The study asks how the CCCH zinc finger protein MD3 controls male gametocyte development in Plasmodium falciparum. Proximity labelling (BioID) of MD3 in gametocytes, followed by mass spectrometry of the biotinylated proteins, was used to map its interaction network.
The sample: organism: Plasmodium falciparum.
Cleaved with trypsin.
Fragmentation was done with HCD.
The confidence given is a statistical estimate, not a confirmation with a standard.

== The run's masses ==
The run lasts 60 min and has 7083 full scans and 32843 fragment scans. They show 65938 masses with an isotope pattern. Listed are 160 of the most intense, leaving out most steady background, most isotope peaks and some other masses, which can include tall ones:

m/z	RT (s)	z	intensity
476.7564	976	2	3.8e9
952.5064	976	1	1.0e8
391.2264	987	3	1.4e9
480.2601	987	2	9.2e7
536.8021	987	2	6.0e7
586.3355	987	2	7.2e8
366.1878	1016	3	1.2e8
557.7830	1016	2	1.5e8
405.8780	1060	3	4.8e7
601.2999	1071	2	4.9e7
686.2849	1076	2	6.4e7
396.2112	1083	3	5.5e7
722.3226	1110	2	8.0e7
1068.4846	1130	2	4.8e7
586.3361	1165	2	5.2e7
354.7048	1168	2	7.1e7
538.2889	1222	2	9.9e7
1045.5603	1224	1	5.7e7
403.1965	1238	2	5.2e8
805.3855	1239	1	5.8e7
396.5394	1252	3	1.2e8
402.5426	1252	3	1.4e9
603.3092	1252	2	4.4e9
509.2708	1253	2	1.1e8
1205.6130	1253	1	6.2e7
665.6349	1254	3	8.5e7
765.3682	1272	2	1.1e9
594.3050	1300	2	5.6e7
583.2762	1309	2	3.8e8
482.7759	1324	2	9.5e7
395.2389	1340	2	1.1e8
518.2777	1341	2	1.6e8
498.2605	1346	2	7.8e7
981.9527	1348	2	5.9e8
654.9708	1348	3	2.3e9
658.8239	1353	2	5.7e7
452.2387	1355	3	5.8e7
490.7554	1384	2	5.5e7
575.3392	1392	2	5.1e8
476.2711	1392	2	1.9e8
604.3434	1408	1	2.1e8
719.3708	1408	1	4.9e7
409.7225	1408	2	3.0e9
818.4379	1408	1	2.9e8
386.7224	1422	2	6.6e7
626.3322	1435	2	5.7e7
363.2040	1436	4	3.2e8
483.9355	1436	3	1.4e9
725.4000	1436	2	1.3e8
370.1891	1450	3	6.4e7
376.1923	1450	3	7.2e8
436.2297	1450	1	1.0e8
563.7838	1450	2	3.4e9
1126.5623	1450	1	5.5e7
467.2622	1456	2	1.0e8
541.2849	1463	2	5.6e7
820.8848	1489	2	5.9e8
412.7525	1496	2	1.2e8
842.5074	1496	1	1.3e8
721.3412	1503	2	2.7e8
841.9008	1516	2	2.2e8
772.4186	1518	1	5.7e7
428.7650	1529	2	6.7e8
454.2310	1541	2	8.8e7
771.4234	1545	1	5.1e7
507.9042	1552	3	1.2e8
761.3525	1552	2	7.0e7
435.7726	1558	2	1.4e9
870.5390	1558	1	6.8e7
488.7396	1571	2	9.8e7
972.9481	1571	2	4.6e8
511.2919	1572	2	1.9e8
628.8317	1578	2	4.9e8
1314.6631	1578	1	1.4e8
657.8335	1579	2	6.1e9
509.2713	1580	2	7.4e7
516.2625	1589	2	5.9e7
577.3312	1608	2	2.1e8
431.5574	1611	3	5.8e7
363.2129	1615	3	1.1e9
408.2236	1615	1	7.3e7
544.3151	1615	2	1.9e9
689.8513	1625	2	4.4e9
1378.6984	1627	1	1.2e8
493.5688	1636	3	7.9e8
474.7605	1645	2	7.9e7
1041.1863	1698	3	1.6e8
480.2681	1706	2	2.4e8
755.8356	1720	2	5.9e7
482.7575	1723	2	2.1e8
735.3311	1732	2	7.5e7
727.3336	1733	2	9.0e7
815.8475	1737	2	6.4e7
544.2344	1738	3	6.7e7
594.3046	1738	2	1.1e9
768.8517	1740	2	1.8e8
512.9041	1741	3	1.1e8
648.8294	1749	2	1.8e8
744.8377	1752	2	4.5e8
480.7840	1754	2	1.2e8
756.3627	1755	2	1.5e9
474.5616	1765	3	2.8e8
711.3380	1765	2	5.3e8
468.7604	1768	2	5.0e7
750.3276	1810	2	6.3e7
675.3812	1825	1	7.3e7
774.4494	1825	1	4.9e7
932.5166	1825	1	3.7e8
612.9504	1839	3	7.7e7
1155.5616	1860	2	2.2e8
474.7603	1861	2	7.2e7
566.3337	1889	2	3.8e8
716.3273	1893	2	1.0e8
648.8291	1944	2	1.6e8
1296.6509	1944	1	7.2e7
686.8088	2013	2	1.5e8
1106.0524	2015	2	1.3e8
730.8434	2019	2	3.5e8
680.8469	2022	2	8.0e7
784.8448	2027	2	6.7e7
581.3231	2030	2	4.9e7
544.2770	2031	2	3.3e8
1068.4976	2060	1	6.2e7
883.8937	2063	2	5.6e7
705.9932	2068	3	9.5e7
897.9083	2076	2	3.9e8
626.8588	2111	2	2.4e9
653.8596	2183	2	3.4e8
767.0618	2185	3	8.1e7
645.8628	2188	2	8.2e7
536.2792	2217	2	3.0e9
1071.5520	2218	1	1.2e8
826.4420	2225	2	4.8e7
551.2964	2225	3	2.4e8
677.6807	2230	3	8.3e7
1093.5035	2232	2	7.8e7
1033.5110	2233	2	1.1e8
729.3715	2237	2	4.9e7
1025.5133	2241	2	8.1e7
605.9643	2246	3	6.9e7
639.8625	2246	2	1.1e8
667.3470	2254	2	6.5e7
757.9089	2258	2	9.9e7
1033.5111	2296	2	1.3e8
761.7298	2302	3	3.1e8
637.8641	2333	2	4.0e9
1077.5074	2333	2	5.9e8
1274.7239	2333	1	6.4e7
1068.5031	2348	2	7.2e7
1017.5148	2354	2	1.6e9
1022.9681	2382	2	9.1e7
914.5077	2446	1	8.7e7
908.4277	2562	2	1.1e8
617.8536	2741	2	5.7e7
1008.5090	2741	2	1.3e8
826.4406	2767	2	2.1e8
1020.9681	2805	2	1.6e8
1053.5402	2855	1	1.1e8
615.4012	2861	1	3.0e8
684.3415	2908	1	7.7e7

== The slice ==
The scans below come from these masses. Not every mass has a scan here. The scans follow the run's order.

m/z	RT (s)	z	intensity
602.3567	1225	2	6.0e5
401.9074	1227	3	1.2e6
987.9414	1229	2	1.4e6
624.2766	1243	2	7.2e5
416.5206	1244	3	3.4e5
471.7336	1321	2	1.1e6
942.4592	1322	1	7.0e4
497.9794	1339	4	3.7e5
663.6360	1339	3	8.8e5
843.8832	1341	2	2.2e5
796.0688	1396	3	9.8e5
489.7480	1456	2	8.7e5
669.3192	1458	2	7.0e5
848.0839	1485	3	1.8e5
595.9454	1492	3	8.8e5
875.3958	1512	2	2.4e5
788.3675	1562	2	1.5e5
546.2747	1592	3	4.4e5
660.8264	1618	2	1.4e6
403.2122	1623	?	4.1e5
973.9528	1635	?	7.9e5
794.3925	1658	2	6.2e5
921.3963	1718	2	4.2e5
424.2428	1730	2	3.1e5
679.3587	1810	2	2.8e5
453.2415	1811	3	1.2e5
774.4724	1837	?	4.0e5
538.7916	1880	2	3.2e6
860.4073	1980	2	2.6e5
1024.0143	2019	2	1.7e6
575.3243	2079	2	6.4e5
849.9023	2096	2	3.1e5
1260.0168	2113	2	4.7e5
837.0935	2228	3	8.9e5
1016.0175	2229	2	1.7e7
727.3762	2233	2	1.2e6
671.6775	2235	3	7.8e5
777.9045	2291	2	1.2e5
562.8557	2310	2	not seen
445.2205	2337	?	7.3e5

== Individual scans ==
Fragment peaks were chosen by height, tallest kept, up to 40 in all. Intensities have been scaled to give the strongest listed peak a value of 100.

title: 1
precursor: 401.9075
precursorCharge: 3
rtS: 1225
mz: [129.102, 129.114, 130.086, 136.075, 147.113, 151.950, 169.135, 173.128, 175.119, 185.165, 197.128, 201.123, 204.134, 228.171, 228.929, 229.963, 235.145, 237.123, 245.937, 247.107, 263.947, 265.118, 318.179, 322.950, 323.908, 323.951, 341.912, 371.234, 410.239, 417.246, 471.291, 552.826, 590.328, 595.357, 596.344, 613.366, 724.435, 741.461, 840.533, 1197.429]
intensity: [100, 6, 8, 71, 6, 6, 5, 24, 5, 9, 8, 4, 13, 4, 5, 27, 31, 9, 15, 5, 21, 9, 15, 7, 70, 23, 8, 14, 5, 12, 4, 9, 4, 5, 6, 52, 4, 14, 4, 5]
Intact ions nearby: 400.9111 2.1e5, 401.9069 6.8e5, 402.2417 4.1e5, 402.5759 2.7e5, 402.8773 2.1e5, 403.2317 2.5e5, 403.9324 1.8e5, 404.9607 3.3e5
Assignments: 147.113 y1 | 204.134 y2 | 318.179 y3 | 417.246 y4 | 613.366 y6 | 741.461 y7 | 371.234 y7++ | 840.533 y8 | 471.291 y9++ | 552.826 y10++ | 129.102 y1-H2O | 130.086 y1-NH3 | 596.344 y6-NH3 | 724.435 y7-NH3 | 235.145 a2 | 169.135 int(PV-CO) | 173.128 int(TV-CO) | 197.128 int(PV) | 201.123 int(TV) | 228.171 int(VK) | 237.123 int(YT-CO) | 247.107 int(YT-H2O) | 265.118 int(YT) | 410.239 int(PVVN) | 136.075 Y immonium
Proposed peptide: VYTVKPVVNGK
ID confidence: 99%

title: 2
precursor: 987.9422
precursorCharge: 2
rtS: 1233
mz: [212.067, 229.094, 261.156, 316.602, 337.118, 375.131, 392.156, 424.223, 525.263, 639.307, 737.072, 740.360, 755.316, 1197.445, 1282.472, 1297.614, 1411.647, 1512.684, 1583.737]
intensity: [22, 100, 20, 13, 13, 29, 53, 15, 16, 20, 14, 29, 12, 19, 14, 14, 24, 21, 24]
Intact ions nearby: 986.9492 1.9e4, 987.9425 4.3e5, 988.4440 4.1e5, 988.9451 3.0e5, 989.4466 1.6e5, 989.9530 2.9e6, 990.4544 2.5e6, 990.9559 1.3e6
Assignments: 261.156 y2 | 424.223 y3 | 525.263 y4 | 639.307 y5 | 740.360 y6 | 1297.614 y11 | 1411.647 y12 | 1512.684 y13 | 1583.737 y14 | 229.094 b2 | 392.156 b3 | 212.067 b2-NH3 | 375.131 b3-NH3
Proposed peptide: NNYATNTNDNITNTYNK
ID confidence: 99%

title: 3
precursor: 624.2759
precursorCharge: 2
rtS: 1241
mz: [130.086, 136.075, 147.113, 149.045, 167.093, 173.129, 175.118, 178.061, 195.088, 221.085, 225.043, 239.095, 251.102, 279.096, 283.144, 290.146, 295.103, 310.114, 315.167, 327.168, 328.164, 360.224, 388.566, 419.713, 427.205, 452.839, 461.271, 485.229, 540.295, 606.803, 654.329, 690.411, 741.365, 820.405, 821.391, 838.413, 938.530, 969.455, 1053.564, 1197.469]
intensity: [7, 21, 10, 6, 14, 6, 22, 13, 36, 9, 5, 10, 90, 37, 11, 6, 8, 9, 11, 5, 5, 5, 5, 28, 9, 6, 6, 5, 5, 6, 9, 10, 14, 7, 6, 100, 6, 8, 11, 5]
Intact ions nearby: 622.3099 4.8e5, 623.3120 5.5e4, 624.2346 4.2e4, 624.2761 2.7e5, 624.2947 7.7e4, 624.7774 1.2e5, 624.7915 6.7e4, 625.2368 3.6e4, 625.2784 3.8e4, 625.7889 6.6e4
Assignments: 175.118 y1 | 290.146 y2 | 427.205 y3 | 540.295 y4 | 654.329 y5 | 741.365 y6 | 838.413 y7 | 419.713 y7++ | 969.455 y8 | 485.229 y8++ | 279.096 b2 | 820.405 y7-H2O | 821.391 y7-NH3 | 251.102 a2 | 315.167 int(SNL) | 136.075 Y immonium
Proposed peptide: DYMPSNLHDR
ID confidence: 99%

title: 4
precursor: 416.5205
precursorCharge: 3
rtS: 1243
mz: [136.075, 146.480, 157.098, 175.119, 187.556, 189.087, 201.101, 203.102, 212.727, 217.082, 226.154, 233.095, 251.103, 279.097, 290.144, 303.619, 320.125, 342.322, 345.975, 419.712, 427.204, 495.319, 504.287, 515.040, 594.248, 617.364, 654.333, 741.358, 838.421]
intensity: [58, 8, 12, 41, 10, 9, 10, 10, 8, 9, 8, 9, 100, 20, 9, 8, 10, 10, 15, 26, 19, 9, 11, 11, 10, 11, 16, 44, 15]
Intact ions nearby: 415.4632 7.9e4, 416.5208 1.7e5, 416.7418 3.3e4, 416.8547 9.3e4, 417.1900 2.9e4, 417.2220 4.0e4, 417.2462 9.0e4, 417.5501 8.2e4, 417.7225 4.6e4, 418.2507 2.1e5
The same neutral mass as scan 3, in a different charge state and at about the same time. Shared peaks include that scan's b2, y1, y2, y3, y5, y6, y7 and y7++.
Assignments: 175.119 y1 | 290.144 y2 | 427.204 y3 | 654.333 y5 | 741.358 y6 | 838.421 y7 | 419.712 y7++ | 279.097 b2 | 251.103 a2 | 136.075 Y immonium
Proposed peptide: DYMPSNLHDR
ID confidence: 99%

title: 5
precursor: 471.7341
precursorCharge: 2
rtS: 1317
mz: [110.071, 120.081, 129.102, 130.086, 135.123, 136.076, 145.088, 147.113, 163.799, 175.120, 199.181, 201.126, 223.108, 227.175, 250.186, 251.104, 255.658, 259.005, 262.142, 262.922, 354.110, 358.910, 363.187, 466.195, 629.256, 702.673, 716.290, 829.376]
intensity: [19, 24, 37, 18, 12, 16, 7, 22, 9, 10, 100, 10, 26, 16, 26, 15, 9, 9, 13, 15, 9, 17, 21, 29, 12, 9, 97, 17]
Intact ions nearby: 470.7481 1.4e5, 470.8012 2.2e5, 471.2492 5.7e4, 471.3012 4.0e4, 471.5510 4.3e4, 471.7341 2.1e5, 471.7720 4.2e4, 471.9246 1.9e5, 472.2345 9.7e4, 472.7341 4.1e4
Assignments: 147.113 y1 | 262.142 y2 | 363.187 y3 | 466.195 y4 | 629.256 y5 | 716.290 y6 | 829.376 y7 | 227.175 b2 | 129.102 y1-H2O | 130.086 y1-NH3 | 199.181 a2 | 223.108 int(SY-CO) | 251.104 int(SY) | 354.110 int(SYC) | 136.076 Y immonium
Proposed peptide: LISYCTDK
ID confidence: 99%

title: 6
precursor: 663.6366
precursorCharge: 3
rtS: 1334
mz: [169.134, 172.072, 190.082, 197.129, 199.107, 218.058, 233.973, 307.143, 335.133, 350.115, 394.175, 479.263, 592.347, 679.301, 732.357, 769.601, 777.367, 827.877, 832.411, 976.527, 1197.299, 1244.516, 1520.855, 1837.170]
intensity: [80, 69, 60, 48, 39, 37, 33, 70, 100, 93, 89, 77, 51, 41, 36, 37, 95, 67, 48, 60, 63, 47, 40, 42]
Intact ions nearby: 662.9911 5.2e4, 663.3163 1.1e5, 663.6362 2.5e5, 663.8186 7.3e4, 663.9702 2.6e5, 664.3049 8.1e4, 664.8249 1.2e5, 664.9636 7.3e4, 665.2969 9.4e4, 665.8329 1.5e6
Assignments: 307.143 y2 | 394.175 y3 | 832.411 y7 | 1244.516 y10 | 679.301 y11++ | 777.367 y13++ | 827.877 y14++ | 172.072 b2 | 335.133 b3 | 169.134 int(PV-CO) | 197.129 int(PV) | 199.107 int(TP)
Proposed peptide: NGYTPVLDC(cam)HTSHISC(cam)K
ID confidence: 99%

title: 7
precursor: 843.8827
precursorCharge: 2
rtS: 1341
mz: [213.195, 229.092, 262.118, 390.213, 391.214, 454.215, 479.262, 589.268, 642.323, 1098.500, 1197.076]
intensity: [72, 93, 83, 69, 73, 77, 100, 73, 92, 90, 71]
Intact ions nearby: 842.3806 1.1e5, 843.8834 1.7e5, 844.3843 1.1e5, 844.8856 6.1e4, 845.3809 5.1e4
Assignments: 479.262 y4 | 642.323 y5 | 1098.500 y9 | 262.118 b2 | 589.268 b5 | 229.092 int(NN)
Proposed peptide: FNNNVNNNNYGFQK
ID confidence: 90%

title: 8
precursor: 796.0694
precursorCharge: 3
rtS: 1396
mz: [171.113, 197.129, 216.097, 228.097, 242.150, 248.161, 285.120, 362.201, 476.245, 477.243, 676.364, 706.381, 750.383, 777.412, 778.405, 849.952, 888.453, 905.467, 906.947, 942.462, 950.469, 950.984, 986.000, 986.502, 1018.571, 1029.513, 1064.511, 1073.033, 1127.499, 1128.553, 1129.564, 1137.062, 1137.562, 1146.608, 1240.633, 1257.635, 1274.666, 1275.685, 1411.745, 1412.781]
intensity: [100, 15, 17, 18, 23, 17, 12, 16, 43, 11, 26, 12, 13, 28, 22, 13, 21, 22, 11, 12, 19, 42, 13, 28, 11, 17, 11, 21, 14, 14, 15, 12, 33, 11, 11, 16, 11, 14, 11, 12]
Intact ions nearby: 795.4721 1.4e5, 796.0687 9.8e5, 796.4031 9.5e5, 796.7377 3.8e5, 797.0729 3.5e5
Assignments: 248.161 y2 | 362.201 y3 | 476.245 y4 | 676.364 y6 | 777.412 y7 | 905.467 y8 | 1146.608 y10 | 1274.666 y11 | 1411.745 y12 | 849.952 y15++ | 950.469 y17++ | 986.000 y18++ | 1029.513 y19++ | 1073.033 y20++ | 1137.062 y22++ | 171.113 b2 | 242.150 b3 | 888.453 b10 | 1257.635 y11-NH3 | 1064.511 y20-NH3++ | 1128.553 y22-NH3++ | 216.097 int(NT) | 986.502 y18++ isotope
Proposed peptide: IGASSASNSLSHQQLQTSINNTK
ID confidence: 99%

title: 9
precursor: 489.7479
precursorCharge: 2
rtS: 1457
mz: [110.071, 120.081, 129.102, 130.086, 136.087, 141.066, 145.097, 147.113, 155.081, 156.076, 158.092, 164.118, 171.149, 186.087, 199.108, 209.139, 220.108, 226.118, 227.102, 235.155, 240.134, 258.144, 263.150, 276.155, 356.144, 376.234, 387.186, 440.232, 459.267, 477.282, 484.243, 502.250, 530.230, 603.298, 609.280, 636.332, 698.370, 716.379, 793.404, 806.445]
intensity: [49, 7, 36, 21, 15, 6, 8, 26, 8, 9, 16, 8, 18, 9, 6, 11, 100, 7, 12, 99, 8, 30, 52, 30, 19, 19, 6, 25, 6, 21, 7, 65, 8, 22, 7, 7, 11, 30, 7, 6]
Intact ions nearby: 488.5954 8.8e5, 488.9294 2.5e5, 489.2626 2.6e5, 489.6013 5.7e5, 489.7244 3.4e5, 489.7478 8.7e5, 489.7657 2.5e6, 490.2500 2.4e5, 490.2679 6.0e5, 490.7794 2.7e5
Assignments: 147.113 y1 | 793.404 y7 | 186.087 b2 | 129.102 y1-H2O | 130.086 y1-NH3 | 158.092 a2 | 120.081 F immonium
Proposed peptide: NAGLEFEAK
ID confidence: 80%
Lower-ranked matches: NAGLEFAEK, probability 5%
The peaks leave doubt about the order of one residue pair.

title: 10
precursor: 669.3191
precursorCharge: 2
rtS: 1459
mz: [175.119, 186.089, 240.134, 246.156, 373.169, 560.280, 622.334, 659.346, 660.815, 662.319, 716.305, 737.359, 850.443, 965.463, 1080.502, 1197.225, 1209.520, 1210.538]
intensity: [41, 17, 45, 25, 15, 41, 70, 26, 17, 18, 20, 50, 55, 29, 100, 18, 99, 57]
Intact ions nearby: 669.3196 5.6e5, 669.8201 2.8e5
Assignments: 175.119 y1 | 622.334 y5 | 737.359 y6 | 850.443 y7 | 965.463 y8 | 1080.502 y9 | 1209.520 y10 | 373.169 b3 | 716.305 b6 | 240.134 b2-H2O | 660.815 p-NH3++
Proposed peptide: KEDDLDFSNVR
ID confidence: 99%

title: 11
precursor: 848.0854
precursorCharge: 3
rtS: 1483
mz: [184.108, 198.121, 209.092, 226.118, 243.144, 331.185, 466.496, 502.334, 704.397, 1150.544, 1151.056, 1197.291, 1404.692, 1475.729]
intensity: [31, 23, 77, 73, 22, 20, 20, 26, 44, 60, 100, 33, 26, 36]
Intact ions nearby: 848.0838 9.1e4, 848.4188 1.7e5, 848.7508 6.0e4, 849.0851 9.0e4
Assignments: 502.334 y4 | 704.397 y6 | 1404.692 y12 | 1475.729 y13 | 1150.544 y21++ | 243.144 b2 | 226.118 b2-NH3 | 1151.056 y21++ isotope
Proposed peptide: NKPDISTSSHATDEQQVSDTLIR
ID confidence: 60%
Lower-ranked matches: something else, probability 40%

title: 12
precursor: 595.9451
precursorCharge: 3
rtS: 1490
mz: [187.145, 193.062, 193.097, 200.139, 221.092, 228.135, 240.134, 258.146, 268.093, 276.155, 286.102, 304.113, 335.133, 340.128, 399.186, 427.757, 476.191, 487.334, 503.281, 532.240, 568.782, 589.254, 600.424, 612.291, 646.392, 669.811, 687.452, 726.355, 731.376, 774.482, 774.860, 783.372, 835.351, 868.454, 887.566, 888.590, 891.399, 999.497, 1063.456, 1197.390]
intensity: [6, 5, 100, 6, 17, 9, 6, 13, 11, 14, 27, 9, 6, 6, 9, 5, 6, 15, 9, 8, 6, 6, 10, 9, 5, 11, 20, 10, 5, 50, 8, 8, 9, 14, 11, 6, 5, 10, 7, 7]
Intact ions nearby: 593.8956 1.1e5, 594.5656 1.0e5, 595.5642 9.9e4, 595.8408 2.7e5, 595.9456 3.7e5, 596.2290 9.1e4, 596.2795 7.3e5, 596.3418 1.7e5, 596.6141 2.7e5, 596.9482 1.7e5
Assignments: 276.155 y2 | 503.281 y4 | 868.454 y7 | 999.497 y8 | 568.782 y9++ | 612.291 y10++ | 669.811 y11++ | 726.355 y12++ | 783.372 y13++ | 221.092 b2 | 335.133 b3 | 258.146 y2-H2O | 774.860 y13-NH3++ | 193.097 a2 | 200.139 int(NL-CO) | 228.135 int(NL) | 340.128 int(N(deam)SH)
Proposed peptide: GYNLN(deam)SHMHVENIEK
ID confidence: 98%

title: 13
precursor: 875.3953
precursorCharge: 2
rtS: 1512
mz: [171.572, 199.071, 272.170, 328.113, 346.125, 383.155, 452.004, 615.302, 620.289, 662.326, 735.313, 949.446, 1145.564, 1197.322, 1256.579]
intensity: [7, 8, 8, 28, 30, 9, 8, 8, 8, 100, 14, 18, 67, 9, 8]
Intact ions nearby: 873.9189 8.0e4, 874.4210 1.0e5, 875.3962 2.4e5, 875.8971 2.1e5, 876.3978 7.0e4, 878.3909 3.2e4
Assignments: 620.289 y5 | 735.313 y6 | 949.446 y8 | 1145.564 y10 | 346.125 b3 | 199.071 b2-H2O | 328.113 b3-H2O
Proposed peptide: ESEMQPVTLDNTEEK
ID confidence: 90%

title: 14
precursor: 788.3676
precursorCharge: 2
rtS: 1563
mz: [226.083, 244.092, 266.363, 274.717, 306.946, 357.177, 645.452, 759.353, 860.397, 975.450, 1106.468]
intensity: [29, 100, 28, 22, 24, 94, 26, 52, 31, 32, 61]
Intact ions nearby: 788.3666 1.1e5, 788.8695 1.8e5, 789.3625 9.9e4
Assignments: 759.353 y7 | 860.397 y8 | 975.450 y9 | 1106.468 y10 | 244.092 b2 | 357.177 b3 | 226.083 b2-H2O
Proposed peptide: NELIMDTPTEGNNK
ID confidence: 90%

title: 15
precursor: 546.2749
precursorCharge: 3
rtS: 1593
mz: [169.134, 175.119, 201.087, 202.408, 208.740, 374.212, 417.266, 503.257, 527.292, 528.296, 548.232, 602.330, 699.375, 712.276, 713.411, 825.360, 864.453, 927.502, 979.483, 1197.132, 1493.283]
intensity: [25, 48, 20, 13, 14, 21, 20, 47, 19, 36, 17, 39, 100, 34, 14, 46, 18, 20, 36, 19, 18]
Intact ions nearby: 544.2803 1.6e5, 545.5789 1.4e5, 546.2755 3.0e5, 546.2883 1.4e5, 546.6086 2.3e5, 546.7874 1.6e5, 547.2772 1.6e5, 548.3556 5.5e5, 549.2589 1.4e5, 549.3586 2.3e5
Assignments: 175.119 y1 | 374.212 y3 | 503.257 y4 | 602.330 y5 | 699.375 y6 | 927.502 y8 | 825.360 b7 | 201.087 int(AE)
Proposed peptide: IC(cam)AEHVDIPVEAQR
ID confidence: 99%

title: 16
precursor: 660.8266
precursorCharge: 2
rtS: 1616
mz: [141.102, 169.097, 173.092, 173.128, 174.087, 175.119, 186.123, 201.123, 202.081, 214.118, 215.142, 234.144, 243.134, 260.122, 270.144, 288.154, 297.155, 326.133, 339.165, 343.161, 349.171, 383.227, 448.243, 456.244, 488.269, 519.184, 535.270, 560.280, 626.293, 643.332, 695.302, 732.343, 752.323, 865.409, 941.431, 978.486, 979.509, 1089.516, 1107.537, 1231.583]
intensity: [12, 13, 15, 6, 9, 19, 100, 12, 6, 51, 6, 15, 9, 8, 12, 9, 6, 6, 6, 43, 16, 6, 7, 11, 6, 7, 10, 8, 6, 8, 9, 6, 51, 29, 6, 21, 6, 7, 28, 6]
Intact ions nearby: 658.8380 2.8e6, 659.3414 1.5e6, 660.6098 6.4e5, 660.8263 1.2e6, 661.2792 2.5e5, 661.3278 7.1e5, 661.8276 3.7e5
Assignments: 234.144 y2 | 349.171 y3 | 448.243 y4 | 535.270 y5 | 695.302 y6 | 752.323 y7 | 865.409 y8 | 978.486 y9 | 1107.537 y10 | 214.118 b2 | 343.161 b3 | 456.244 b4 | 1089.516 y10-H2O | 326.133 b3-NH3 | 186.123 a2 | 243.134 int(EL)
Proposed peptide: NVELIGC(cam)SVDSK
ID confidence: 99%

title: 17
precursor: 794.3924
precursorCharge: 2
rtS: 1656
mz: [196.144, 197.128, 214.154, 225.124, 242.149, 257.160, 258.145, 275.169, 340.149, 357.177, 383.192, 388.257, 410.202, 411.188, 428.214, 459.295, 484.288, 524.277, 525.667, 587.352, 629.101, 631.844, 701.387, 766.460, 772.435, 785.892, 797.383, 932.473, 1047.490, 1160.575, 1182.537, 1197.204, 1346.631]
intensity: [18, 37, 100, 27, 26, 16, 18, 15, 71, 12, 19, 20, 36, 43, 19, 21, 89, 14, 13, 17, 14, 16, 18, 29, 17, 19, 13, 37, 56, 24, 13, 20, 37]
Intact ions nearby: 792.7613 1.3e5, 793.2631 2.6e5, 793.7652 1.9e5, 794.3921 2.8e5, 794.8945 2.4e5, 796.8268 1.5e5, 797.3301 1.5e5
Assignments: 275.169 y2 | 388.257 y3 | 459.295 y4 | 587.352 y5 | 701.387 y6 | 772.435 y7 | 932.473 y8 | 1047.490 y9 | 1160.575 y10 | 1346.631 y12 | 242.149 b2 | 357.177 b3 | 428.214 b4 | 257.160 y2-H2O | 258.145 y2-NH3 | 225.124 b2-NH3 | 340.149 b3-NH3 | 410.202 b4-H2O | 411.188 b4-NH3 | 524.277 b5-NH3 | 1182.537 b11-H2O | 214.154 a2 | 785.892 p-NH3++
Proposed peptide: QIDAIDC(cam)ANQALQK
ID confidence: 99%

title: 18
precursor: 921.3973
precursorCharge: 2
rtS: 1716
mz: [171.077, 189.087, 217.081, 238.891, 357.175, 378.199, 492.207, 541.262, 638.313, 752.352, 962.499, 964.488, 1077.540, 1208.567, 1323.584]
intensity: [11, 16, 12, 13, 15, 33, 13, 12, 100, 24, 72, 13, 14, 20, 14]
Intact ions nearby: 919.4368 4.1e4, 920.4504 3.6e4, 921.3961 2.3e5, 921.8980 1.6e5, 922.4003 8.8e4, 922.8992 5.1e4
Assignments: 378.199 y4 | 541.262 y5 | 638.313 y6 | 752.352 y7 | 962.499 y9 | 1077.540 y10 | 1208.567 y11 | 1323.584 y12 | 217.081 b2 | 189.087 a2 | 492.207 int(PYGSS)
Proposed peptide: DTSTNDMDPLNPYGSSK
ID confidence: 99%

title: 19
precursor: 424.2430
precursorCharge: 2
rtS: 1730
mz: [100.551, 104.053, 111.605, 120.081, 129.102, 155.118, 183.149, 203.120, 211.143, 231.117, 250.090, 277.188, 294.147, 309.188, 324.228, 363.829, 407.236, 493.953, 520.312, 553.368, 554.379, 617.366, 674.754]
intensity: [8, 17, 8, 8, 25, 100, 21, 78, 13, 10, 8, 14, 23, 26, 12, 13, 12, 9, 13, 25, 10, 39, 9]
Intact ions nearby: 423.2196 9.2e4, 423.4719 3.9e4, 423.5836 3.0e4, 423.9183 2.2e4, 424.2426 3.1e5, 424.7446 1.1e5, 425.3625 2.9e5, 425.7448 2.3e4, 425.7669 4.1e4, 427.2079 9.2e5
Assignments: 294.147 y2 | 407.236 y3 | 520.312 y4 | 617.366 y5 | 309.188 y5++ | 231.117 b2 | 129.102 y1-H2O | 553.368 y5-CH4SO | 277.188 y5-CH4SO++ | 203.120 a2 | 183.149 int(PL-CO) | 211.143 int(PL) | 324.228 int(PLL) | 104.053 M immonium
Proposed peptide: VMPLLM(ox)K
ID confidence: 98%

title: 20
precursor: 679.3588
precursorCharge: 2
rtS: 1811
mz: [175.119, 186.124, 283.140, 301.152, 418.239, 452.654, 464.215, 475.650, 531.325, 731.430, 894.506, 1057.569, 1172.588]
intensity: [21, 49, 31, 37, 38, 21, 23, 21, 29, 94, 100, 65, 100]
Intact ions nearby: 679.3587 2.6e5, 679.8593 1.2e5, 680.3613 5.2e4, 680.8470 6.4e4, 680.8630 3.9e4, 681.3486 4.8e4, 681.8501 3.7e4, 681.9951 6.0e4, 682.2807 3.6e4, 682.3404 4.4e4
Assignments: 175.119 y1 | 418.239 y4 | 531.325 y5 | 894.506 y8 | 1057.569 y9 | 1172.588 y10 | 186.124 b2 | 301.152 b3 | 464.215 b4 | 283.140 b3-H2O
Proposed peptide: GKDYYSILGVSR
ID confidence: 99%

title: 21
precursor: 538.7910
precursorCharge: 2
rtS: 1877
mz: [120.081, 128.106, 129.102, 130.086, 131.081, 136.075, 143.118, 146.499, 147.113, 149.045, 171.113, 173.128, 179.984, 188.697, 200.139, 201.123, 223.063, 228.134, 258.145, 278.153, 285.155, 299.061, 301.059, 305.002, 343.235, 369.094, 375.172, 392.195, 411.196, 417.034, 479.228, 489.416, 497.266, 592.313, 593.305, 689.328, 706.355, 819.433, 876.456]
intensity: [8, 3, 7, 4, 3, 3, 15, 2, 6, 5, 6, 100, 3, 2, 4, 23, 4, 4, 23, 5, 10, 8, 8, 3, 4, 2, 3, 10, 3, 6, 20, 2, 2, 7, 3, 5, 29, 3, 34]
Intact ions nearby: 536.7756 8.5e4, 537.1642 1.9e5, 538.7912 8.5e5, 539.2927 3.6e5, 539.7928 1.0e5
Assignments: 147.113 y1 | 278.153 y2 | 392.195 y3 | 479.228 y4 | 592.313 y5 | 706.355 y6 | 819.433 y7 | 876.456 y8 | 201.123 b2 | 258.145 b3 | 129.102 y1-H2O | 130.086 y1-NH3 | 375.172 y3-NH3 | 689.328 y6-NH3 | 173.128 a2 | 143.118 int(LG-CO) | 171.113 int(LG) | 200.139 int(IN-CO) | 228.134 int(IN) | 285.155 int(GIN)
Proposed peptide: SLGINISNMK
ID confidence: 99%

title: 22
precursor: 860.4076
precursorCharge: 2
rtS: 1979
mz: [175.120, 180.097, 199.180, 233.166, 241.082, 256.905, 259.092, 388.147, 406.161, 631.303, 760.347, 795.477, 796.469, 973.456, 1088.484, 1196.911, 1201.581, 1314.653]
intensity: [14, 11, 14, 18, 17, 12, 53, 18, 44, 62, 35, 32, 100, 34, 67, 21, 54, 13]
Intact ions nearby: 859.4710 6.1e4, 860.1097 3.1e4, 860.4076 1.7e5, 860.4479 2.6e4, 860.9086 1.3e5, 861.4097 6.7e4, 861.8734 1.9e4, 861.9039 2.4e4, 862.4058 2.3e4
Assignments: 175.120 y1 | 631.303 y5 | 760.347 y6 | 973.456 y8 | 1088.484 y9 | 1314.653 y11 | 259.092 b2 | 406.161 b3 | 241.082 b2-H2O | 388.147 b3-H2O
Proposed peptide: EEFIIDNVEPETER
ID confidence: 99%

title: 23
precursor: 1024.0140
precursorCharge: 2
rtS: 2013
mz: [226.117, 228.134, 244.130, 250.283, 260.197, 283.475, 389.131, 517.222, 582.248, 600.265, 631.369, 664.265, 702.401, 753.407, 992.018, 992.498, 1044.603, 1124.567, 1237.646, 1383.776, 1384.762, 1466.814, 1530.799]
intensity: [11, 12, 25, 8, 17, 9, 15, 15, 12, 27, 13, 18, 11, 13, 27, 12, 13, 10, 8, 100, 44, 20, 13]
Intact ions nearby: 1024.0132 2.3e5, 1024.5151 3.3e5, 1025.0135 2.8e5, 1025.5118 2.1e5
Assignments: 260.197 y2 | 631.369 y5 | 702.401 y6 | 1044.603 y9 | 1383.776 y12 | 1530.799 y13 | 389.131 b4 | 517.222 b5 | 664.265 b6 | 1466.814 y13-CH4SO | 600.265 b6-CH4SO | 992.018 p-CH4SO++ | 244.130 int(DK)
Proposed peptide: DSADKM(ox)PLETQLAIEEIK
ID confidence: 60%
Lower-ranked matches: DSADKM(ox)PLETQLALEEIK, probability 30%
Mass alone cannot separate the I and L versions.

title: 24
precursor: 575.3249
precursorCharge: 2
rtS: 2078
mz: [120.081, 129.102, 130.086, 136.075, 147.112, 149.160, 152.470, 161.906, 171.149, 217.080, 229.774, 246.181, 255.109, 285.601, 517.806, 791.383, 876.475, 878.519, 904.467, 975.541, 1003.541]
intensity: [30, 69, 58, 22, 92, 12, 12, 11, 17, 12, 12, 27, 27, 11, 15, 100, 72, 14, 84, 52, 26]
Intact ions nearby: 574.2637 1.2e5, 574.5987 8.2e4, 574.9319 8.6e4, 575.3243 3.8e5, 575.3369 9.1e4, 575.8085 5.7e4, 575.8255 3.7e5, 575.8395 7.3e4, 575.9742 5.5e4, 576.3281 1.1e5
Assignments: -
Proposed peptide: no confident match

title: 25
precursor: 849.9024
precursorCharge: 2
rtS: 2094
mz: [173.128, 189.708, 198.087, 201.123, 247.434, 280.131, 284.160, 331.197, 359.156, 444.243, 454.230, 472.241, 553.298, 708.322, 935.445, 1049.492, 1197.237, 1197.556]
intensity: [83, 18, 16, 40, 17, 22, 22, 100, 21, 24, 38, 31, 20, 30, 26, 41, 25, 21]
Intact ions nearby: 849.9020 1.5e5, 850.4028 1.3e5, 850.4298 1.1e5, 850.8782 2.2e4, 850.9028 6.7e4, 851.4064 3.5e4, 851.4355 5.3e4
Assignments: 331.197 y3 | 708.322 y6 | 935.445 y8 | 1049.492 y9 | 201.123 b2 | 284.160 b3-H2O | 173.128 a2
Proposed peptide: SLTNSFNNLDFDPSK
ID confidence: 90%

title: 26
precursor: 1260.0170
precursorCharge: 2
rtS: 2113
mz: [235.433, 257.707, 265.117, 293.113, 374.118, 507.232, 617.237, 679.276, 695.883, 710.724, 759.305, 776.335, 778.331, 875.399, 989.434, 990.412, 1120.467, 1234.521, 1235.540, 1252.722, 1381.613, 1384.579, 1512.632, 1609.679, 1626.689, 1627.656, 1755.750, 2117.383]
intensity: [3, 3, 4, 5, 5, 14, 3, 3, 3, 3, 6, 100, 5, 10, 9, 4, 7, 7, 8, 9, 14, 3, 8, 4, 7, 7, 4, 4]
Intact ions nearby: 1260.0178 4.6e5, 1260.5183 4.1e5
Assignments: 507.232 y4 | 679.276 y6 | 776.335 y7 | 875.399 y8 | 989.434 y9 | 1120.467 y10 | 1234.521 y11 | 1381.613 y12 | 1512.632 y13 | 1626.689 y14 | 293.113 b2 | 759.305 y7-NH3 | 1609.679 y14-NH3 | 265.117 a2 | 374.118 int(DEE)
Proposed peptide: EYVDEEQNMFNMNVPGDNMSR
ID confidence: 99%

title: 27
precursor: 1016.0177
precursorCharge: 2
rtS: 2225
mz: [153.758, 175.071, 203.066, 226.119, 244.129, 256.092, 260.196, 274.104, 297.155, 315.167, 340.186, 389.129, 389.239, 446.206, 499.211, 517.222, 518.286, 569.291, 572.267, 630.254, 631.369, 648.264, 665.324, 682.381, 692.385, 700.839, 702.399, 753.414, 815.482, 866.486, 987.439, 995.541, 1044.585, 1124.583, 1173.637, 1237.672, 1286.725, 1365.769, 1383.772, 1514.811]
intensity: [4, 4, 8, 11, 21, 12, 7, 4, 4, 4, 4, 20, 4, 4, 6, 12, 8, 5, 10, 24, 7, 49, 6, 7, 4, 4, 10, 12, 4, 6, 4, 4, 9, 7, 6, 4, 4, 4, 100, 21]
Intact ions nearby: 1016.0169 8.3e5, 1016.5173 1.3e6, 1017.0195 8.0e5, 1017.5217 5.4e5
Assignments: 260.196 y2 | 389.239 y3 | 518.286 y4 | 631.369 y5 | 702.399 y6 | 815.482 y7 | 1044.585 y9 | 1173.637 y10 | 1286.725 y11 | 1383.772 y12 | 692.385 y12++ | 1514.811 y13 | 203.066 b2 | 274.104 b3 | 389.129 b4 | 517.222 b5 | 648.264 b6 | 987.439 b9 | 665.324 b12++ | 700.839 b13++ | 1365.769 y12-H2O | 256.092 b3-H2O | 499.211 b5-H2O | 630.254 b6-H2O | 175.071 a2 | 244.129 int(DK) | 315.167 int(ADK) | 340.186 int(PLE) | 446.206 int(ADKM) | 569.291 int(PLETQ) | 682.381 int(PLETQL)
Proposed peptide: DSADKMPLETQLAIEEIK
ID confidence: 65%
Lower-ranked matches: DSADKMPLETQLALEEIK, probability 30%
Mass alone cannot separate the I and L versions.

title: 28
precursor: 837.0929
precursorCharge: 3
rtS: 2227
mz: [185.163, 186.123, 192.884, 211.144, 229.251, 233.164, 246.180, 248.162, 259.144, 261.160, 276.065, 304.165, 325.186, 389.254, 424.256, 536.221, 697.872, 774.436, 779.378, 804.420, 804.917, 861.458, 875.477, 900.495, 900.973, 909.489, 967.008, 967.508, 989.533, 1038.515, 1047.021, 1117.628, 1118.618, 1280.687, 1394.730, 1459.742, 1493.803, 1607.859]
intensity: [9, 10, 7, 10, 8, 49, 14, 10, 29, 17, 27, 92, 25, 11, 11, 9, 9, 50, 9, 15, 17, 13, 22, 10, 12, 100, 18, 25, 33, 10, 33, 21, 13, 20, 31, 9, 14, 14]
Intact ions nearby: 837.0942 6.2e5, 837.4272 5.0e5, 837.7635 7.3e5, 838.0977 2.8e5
Assignments: 246.180 y2 | 774.436 y8 | 875.477 y9 | 989.533 y10 | 1117.628 y11 | 1280.687 y12 | 1394.730 y13 | 697.872 y13++ | 1493.803 y14 | 1607.859 y15 | 804.420 y15++ | 909.489 y17++ | 967.008 y18++ | 1047.021 y19++ | 304.165 b3 | 900.495 y17-H2O++ | 900.973 y17-NH3++ | 1038.515 b19-H2O++ | 211.144 int(PL) | 233.164 int(FL-CO) | 261.160 int(FL) | 276.065 int(C(cam)D) | 325.186 int(PLN) | 424.256 int(PLNV) | 536.221 int(FLC(cam)D) | 804.917 y15++ isotope | 967.508 y18++ isotope
Proposed peptide: GVFLC(cam)DPLNVNYKNTPSSSGLVK
ID confidence: 99%

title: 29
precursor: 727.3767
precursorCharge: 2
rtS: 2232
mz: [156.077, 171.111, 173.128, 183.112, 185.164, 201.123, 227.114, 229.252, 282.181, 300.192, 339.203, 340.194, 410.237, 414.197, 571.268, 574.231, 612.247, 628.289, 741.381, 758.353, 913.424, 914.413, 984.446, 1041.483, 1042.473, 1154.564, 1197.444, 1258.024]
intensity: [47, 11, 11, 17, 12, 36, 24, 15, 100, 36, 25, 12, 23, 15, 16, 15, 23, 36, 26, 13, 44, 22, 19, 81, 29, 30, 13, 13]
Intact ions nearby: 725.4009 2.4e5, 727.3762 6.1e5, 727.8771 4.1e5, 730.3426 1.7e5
Assignments: 156.077 y1 | 227.114 y2 | 340.194 y3 | 571.268 y5 | 628.289 y6 | 741.381 y7 | 913.424 y9 | 984.446 y10 | 1041.483 y11 | 1154.564 y12 | 201.123 b2 | 300.192 b3 | 183.112 b2-H2O | 282.181 b3-H2O | 173.128 a2
Proposed peptide: ISVLGAGDIGC(cam)ALAH
ID confidence: 99%

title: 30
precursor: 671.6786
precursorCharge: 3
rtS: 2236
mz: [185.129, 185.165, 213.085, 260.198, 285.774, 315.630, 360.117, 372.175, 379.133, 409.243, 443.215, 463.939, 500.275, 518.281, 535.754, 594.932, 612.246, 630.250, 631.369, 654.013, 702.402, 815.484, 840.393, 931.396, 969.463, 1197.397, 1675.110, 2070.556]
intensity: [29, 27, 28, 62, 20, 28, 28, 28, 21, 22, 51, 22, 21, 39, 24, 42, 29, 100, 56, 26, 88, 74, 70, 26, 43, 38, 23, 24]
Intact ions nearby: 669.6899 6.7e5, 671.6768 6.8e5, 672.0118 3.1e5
Assignments: 260.198 y2 | 518.281 y4 | 631.369 y5 | 702.402 y6 | 815.484 y7 | 630.250 b6 | 315.630 b6++ | 840.393 b8 | 535.754 b10++ | 500.275 y4-H2O | 612.246 b6-H2O | 185.129 int(LA) | 372.175 int(IEE) | 443.215 int(AIEE)
Proposed peptide: D(-h2o)SADKMPLETQLAIEEIK
ID confidence: 15%
Lower-ranked matches: DSAD(-h2o)KMPLETQLAIEEIK, probability 15%; DS(-h2o)ADKMPLETQLAIEEIK, probability 5%; something else, probability 65%
The peaks do not settle the modification site.

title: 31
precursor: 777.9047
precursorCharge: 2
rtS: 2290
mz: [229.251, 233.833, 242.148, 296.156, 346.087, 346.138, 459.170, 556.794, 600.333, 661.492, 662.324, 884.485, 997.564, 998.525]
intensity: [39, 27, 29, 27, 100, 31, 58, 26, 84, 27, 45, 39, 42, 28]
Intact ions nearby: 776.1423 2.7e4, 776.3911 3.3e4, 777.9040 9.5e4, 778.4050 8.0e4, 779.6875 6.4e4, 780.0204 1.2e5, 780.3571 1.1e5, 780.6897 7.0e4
Assignments: 600.333 y5 | 884.485 y8 | 997.564 y9 | 346.087 b3 | 459.170 b4
Proposed peptide: DDDLVIGNIPELNK
ID confidence: 90%

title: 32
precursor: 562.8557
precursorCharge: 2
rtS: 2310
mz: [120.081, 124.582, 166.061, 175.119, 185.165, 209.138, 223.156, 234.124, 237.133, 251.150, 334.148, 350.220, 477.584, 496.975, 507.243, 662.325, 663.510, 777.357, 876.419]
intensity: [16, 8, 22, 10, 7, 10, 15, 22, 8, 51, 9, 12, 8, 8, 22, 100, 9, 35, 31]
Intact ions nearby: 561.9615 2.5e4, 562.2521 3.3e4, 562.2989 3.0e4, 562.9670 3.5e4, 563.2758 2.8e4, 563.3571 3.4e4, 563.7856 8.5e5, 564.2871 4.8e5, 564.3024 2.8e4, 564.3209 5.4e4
Assignments: 175.119 y1 | 251.150 b2 | 350.220 b3 | 223.156 a2 | 120.081 F immonium
Proposed peptide: HIVIFALRR
ID confidence: 55%
Lower-ranked matches: something else, probability 45%

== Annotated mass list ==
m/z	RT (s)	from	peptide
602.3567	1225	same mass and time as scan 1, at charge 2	VYTVKPVVNGK
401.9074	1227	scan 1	VYTVKPVVNGK
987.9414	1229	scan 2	NNYATNTNDNITNTYNK
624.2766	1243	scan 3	DYMPSNLHDR
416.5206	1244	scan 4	DYMPSNLHDR
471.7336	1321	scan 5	LISYCTDK
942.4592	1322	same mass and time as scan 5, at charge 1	LISYCTDK
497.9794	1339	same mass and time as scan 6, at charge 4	NGYTPVLDC(cam)HTSHISC(cam)K
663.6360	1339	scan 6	NGYTPVLDC(cam)HTSHISC(cam)K
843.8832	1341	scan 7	FNNNVNNNNYGFQK
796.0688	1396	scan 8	IGASSASNSLSHQQLQTSINNTK
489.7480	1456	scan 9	NAGLEFEAK (uncertain)
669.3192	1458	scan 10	KEDDLDFSNVR
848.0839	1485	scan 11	NKPDISTSSHATDEQQVSDTLIR (uncertain)
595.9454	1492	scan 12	GYNLN(deam)SHMHVENIEK
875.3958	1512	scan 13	ESEMQPVTLDNTEEK
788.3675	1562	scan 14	NELIMDTPTEGNNK
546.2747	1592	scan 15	IC(cam)AEHVDIPVEAQR
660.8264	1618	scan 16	NVELIGC(cam)SVDSK
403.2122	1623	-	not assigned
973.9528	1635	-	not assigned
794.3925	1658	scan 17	QIDAIDC(cam)ANQALQK
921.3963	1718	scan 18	DTSTNDMDPLNPYGSSK
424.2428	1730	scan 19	VMPLLM(ox)K
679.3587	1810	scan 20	GKDYYSILGVSR
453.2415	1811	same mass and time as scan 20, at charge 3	GKDYYSILGVSR
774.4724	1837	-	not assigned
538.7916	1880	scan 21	SLGINISNMK
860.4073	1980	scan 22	EEFIIDNVEPETER
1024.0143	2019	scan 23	DSADKM(ox)PLETQLAIEEIK (I or L uncertain)
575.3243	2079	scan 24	not assigned
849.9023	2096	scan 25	SLTNSFNNLDFDPSK
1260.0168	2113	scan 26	EYVDEEQNMFNMNVPGDNMSR
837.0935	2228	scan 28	GVFLC(cam)DPLNVNYKNTPSSSGLVK
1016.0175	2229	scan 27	DSADKMPLETQLAIEEIK (I or L uncertain)
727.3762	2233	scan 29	ISVLGAGDIGC(cam)ALAH
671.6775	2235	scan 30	D(-h2o)SADKMPLETQLAIEEIK (only a guess)
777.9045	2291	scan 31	DDDLVIGNIPELNK
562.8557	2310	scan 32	HIVIFALRR (uncertain)
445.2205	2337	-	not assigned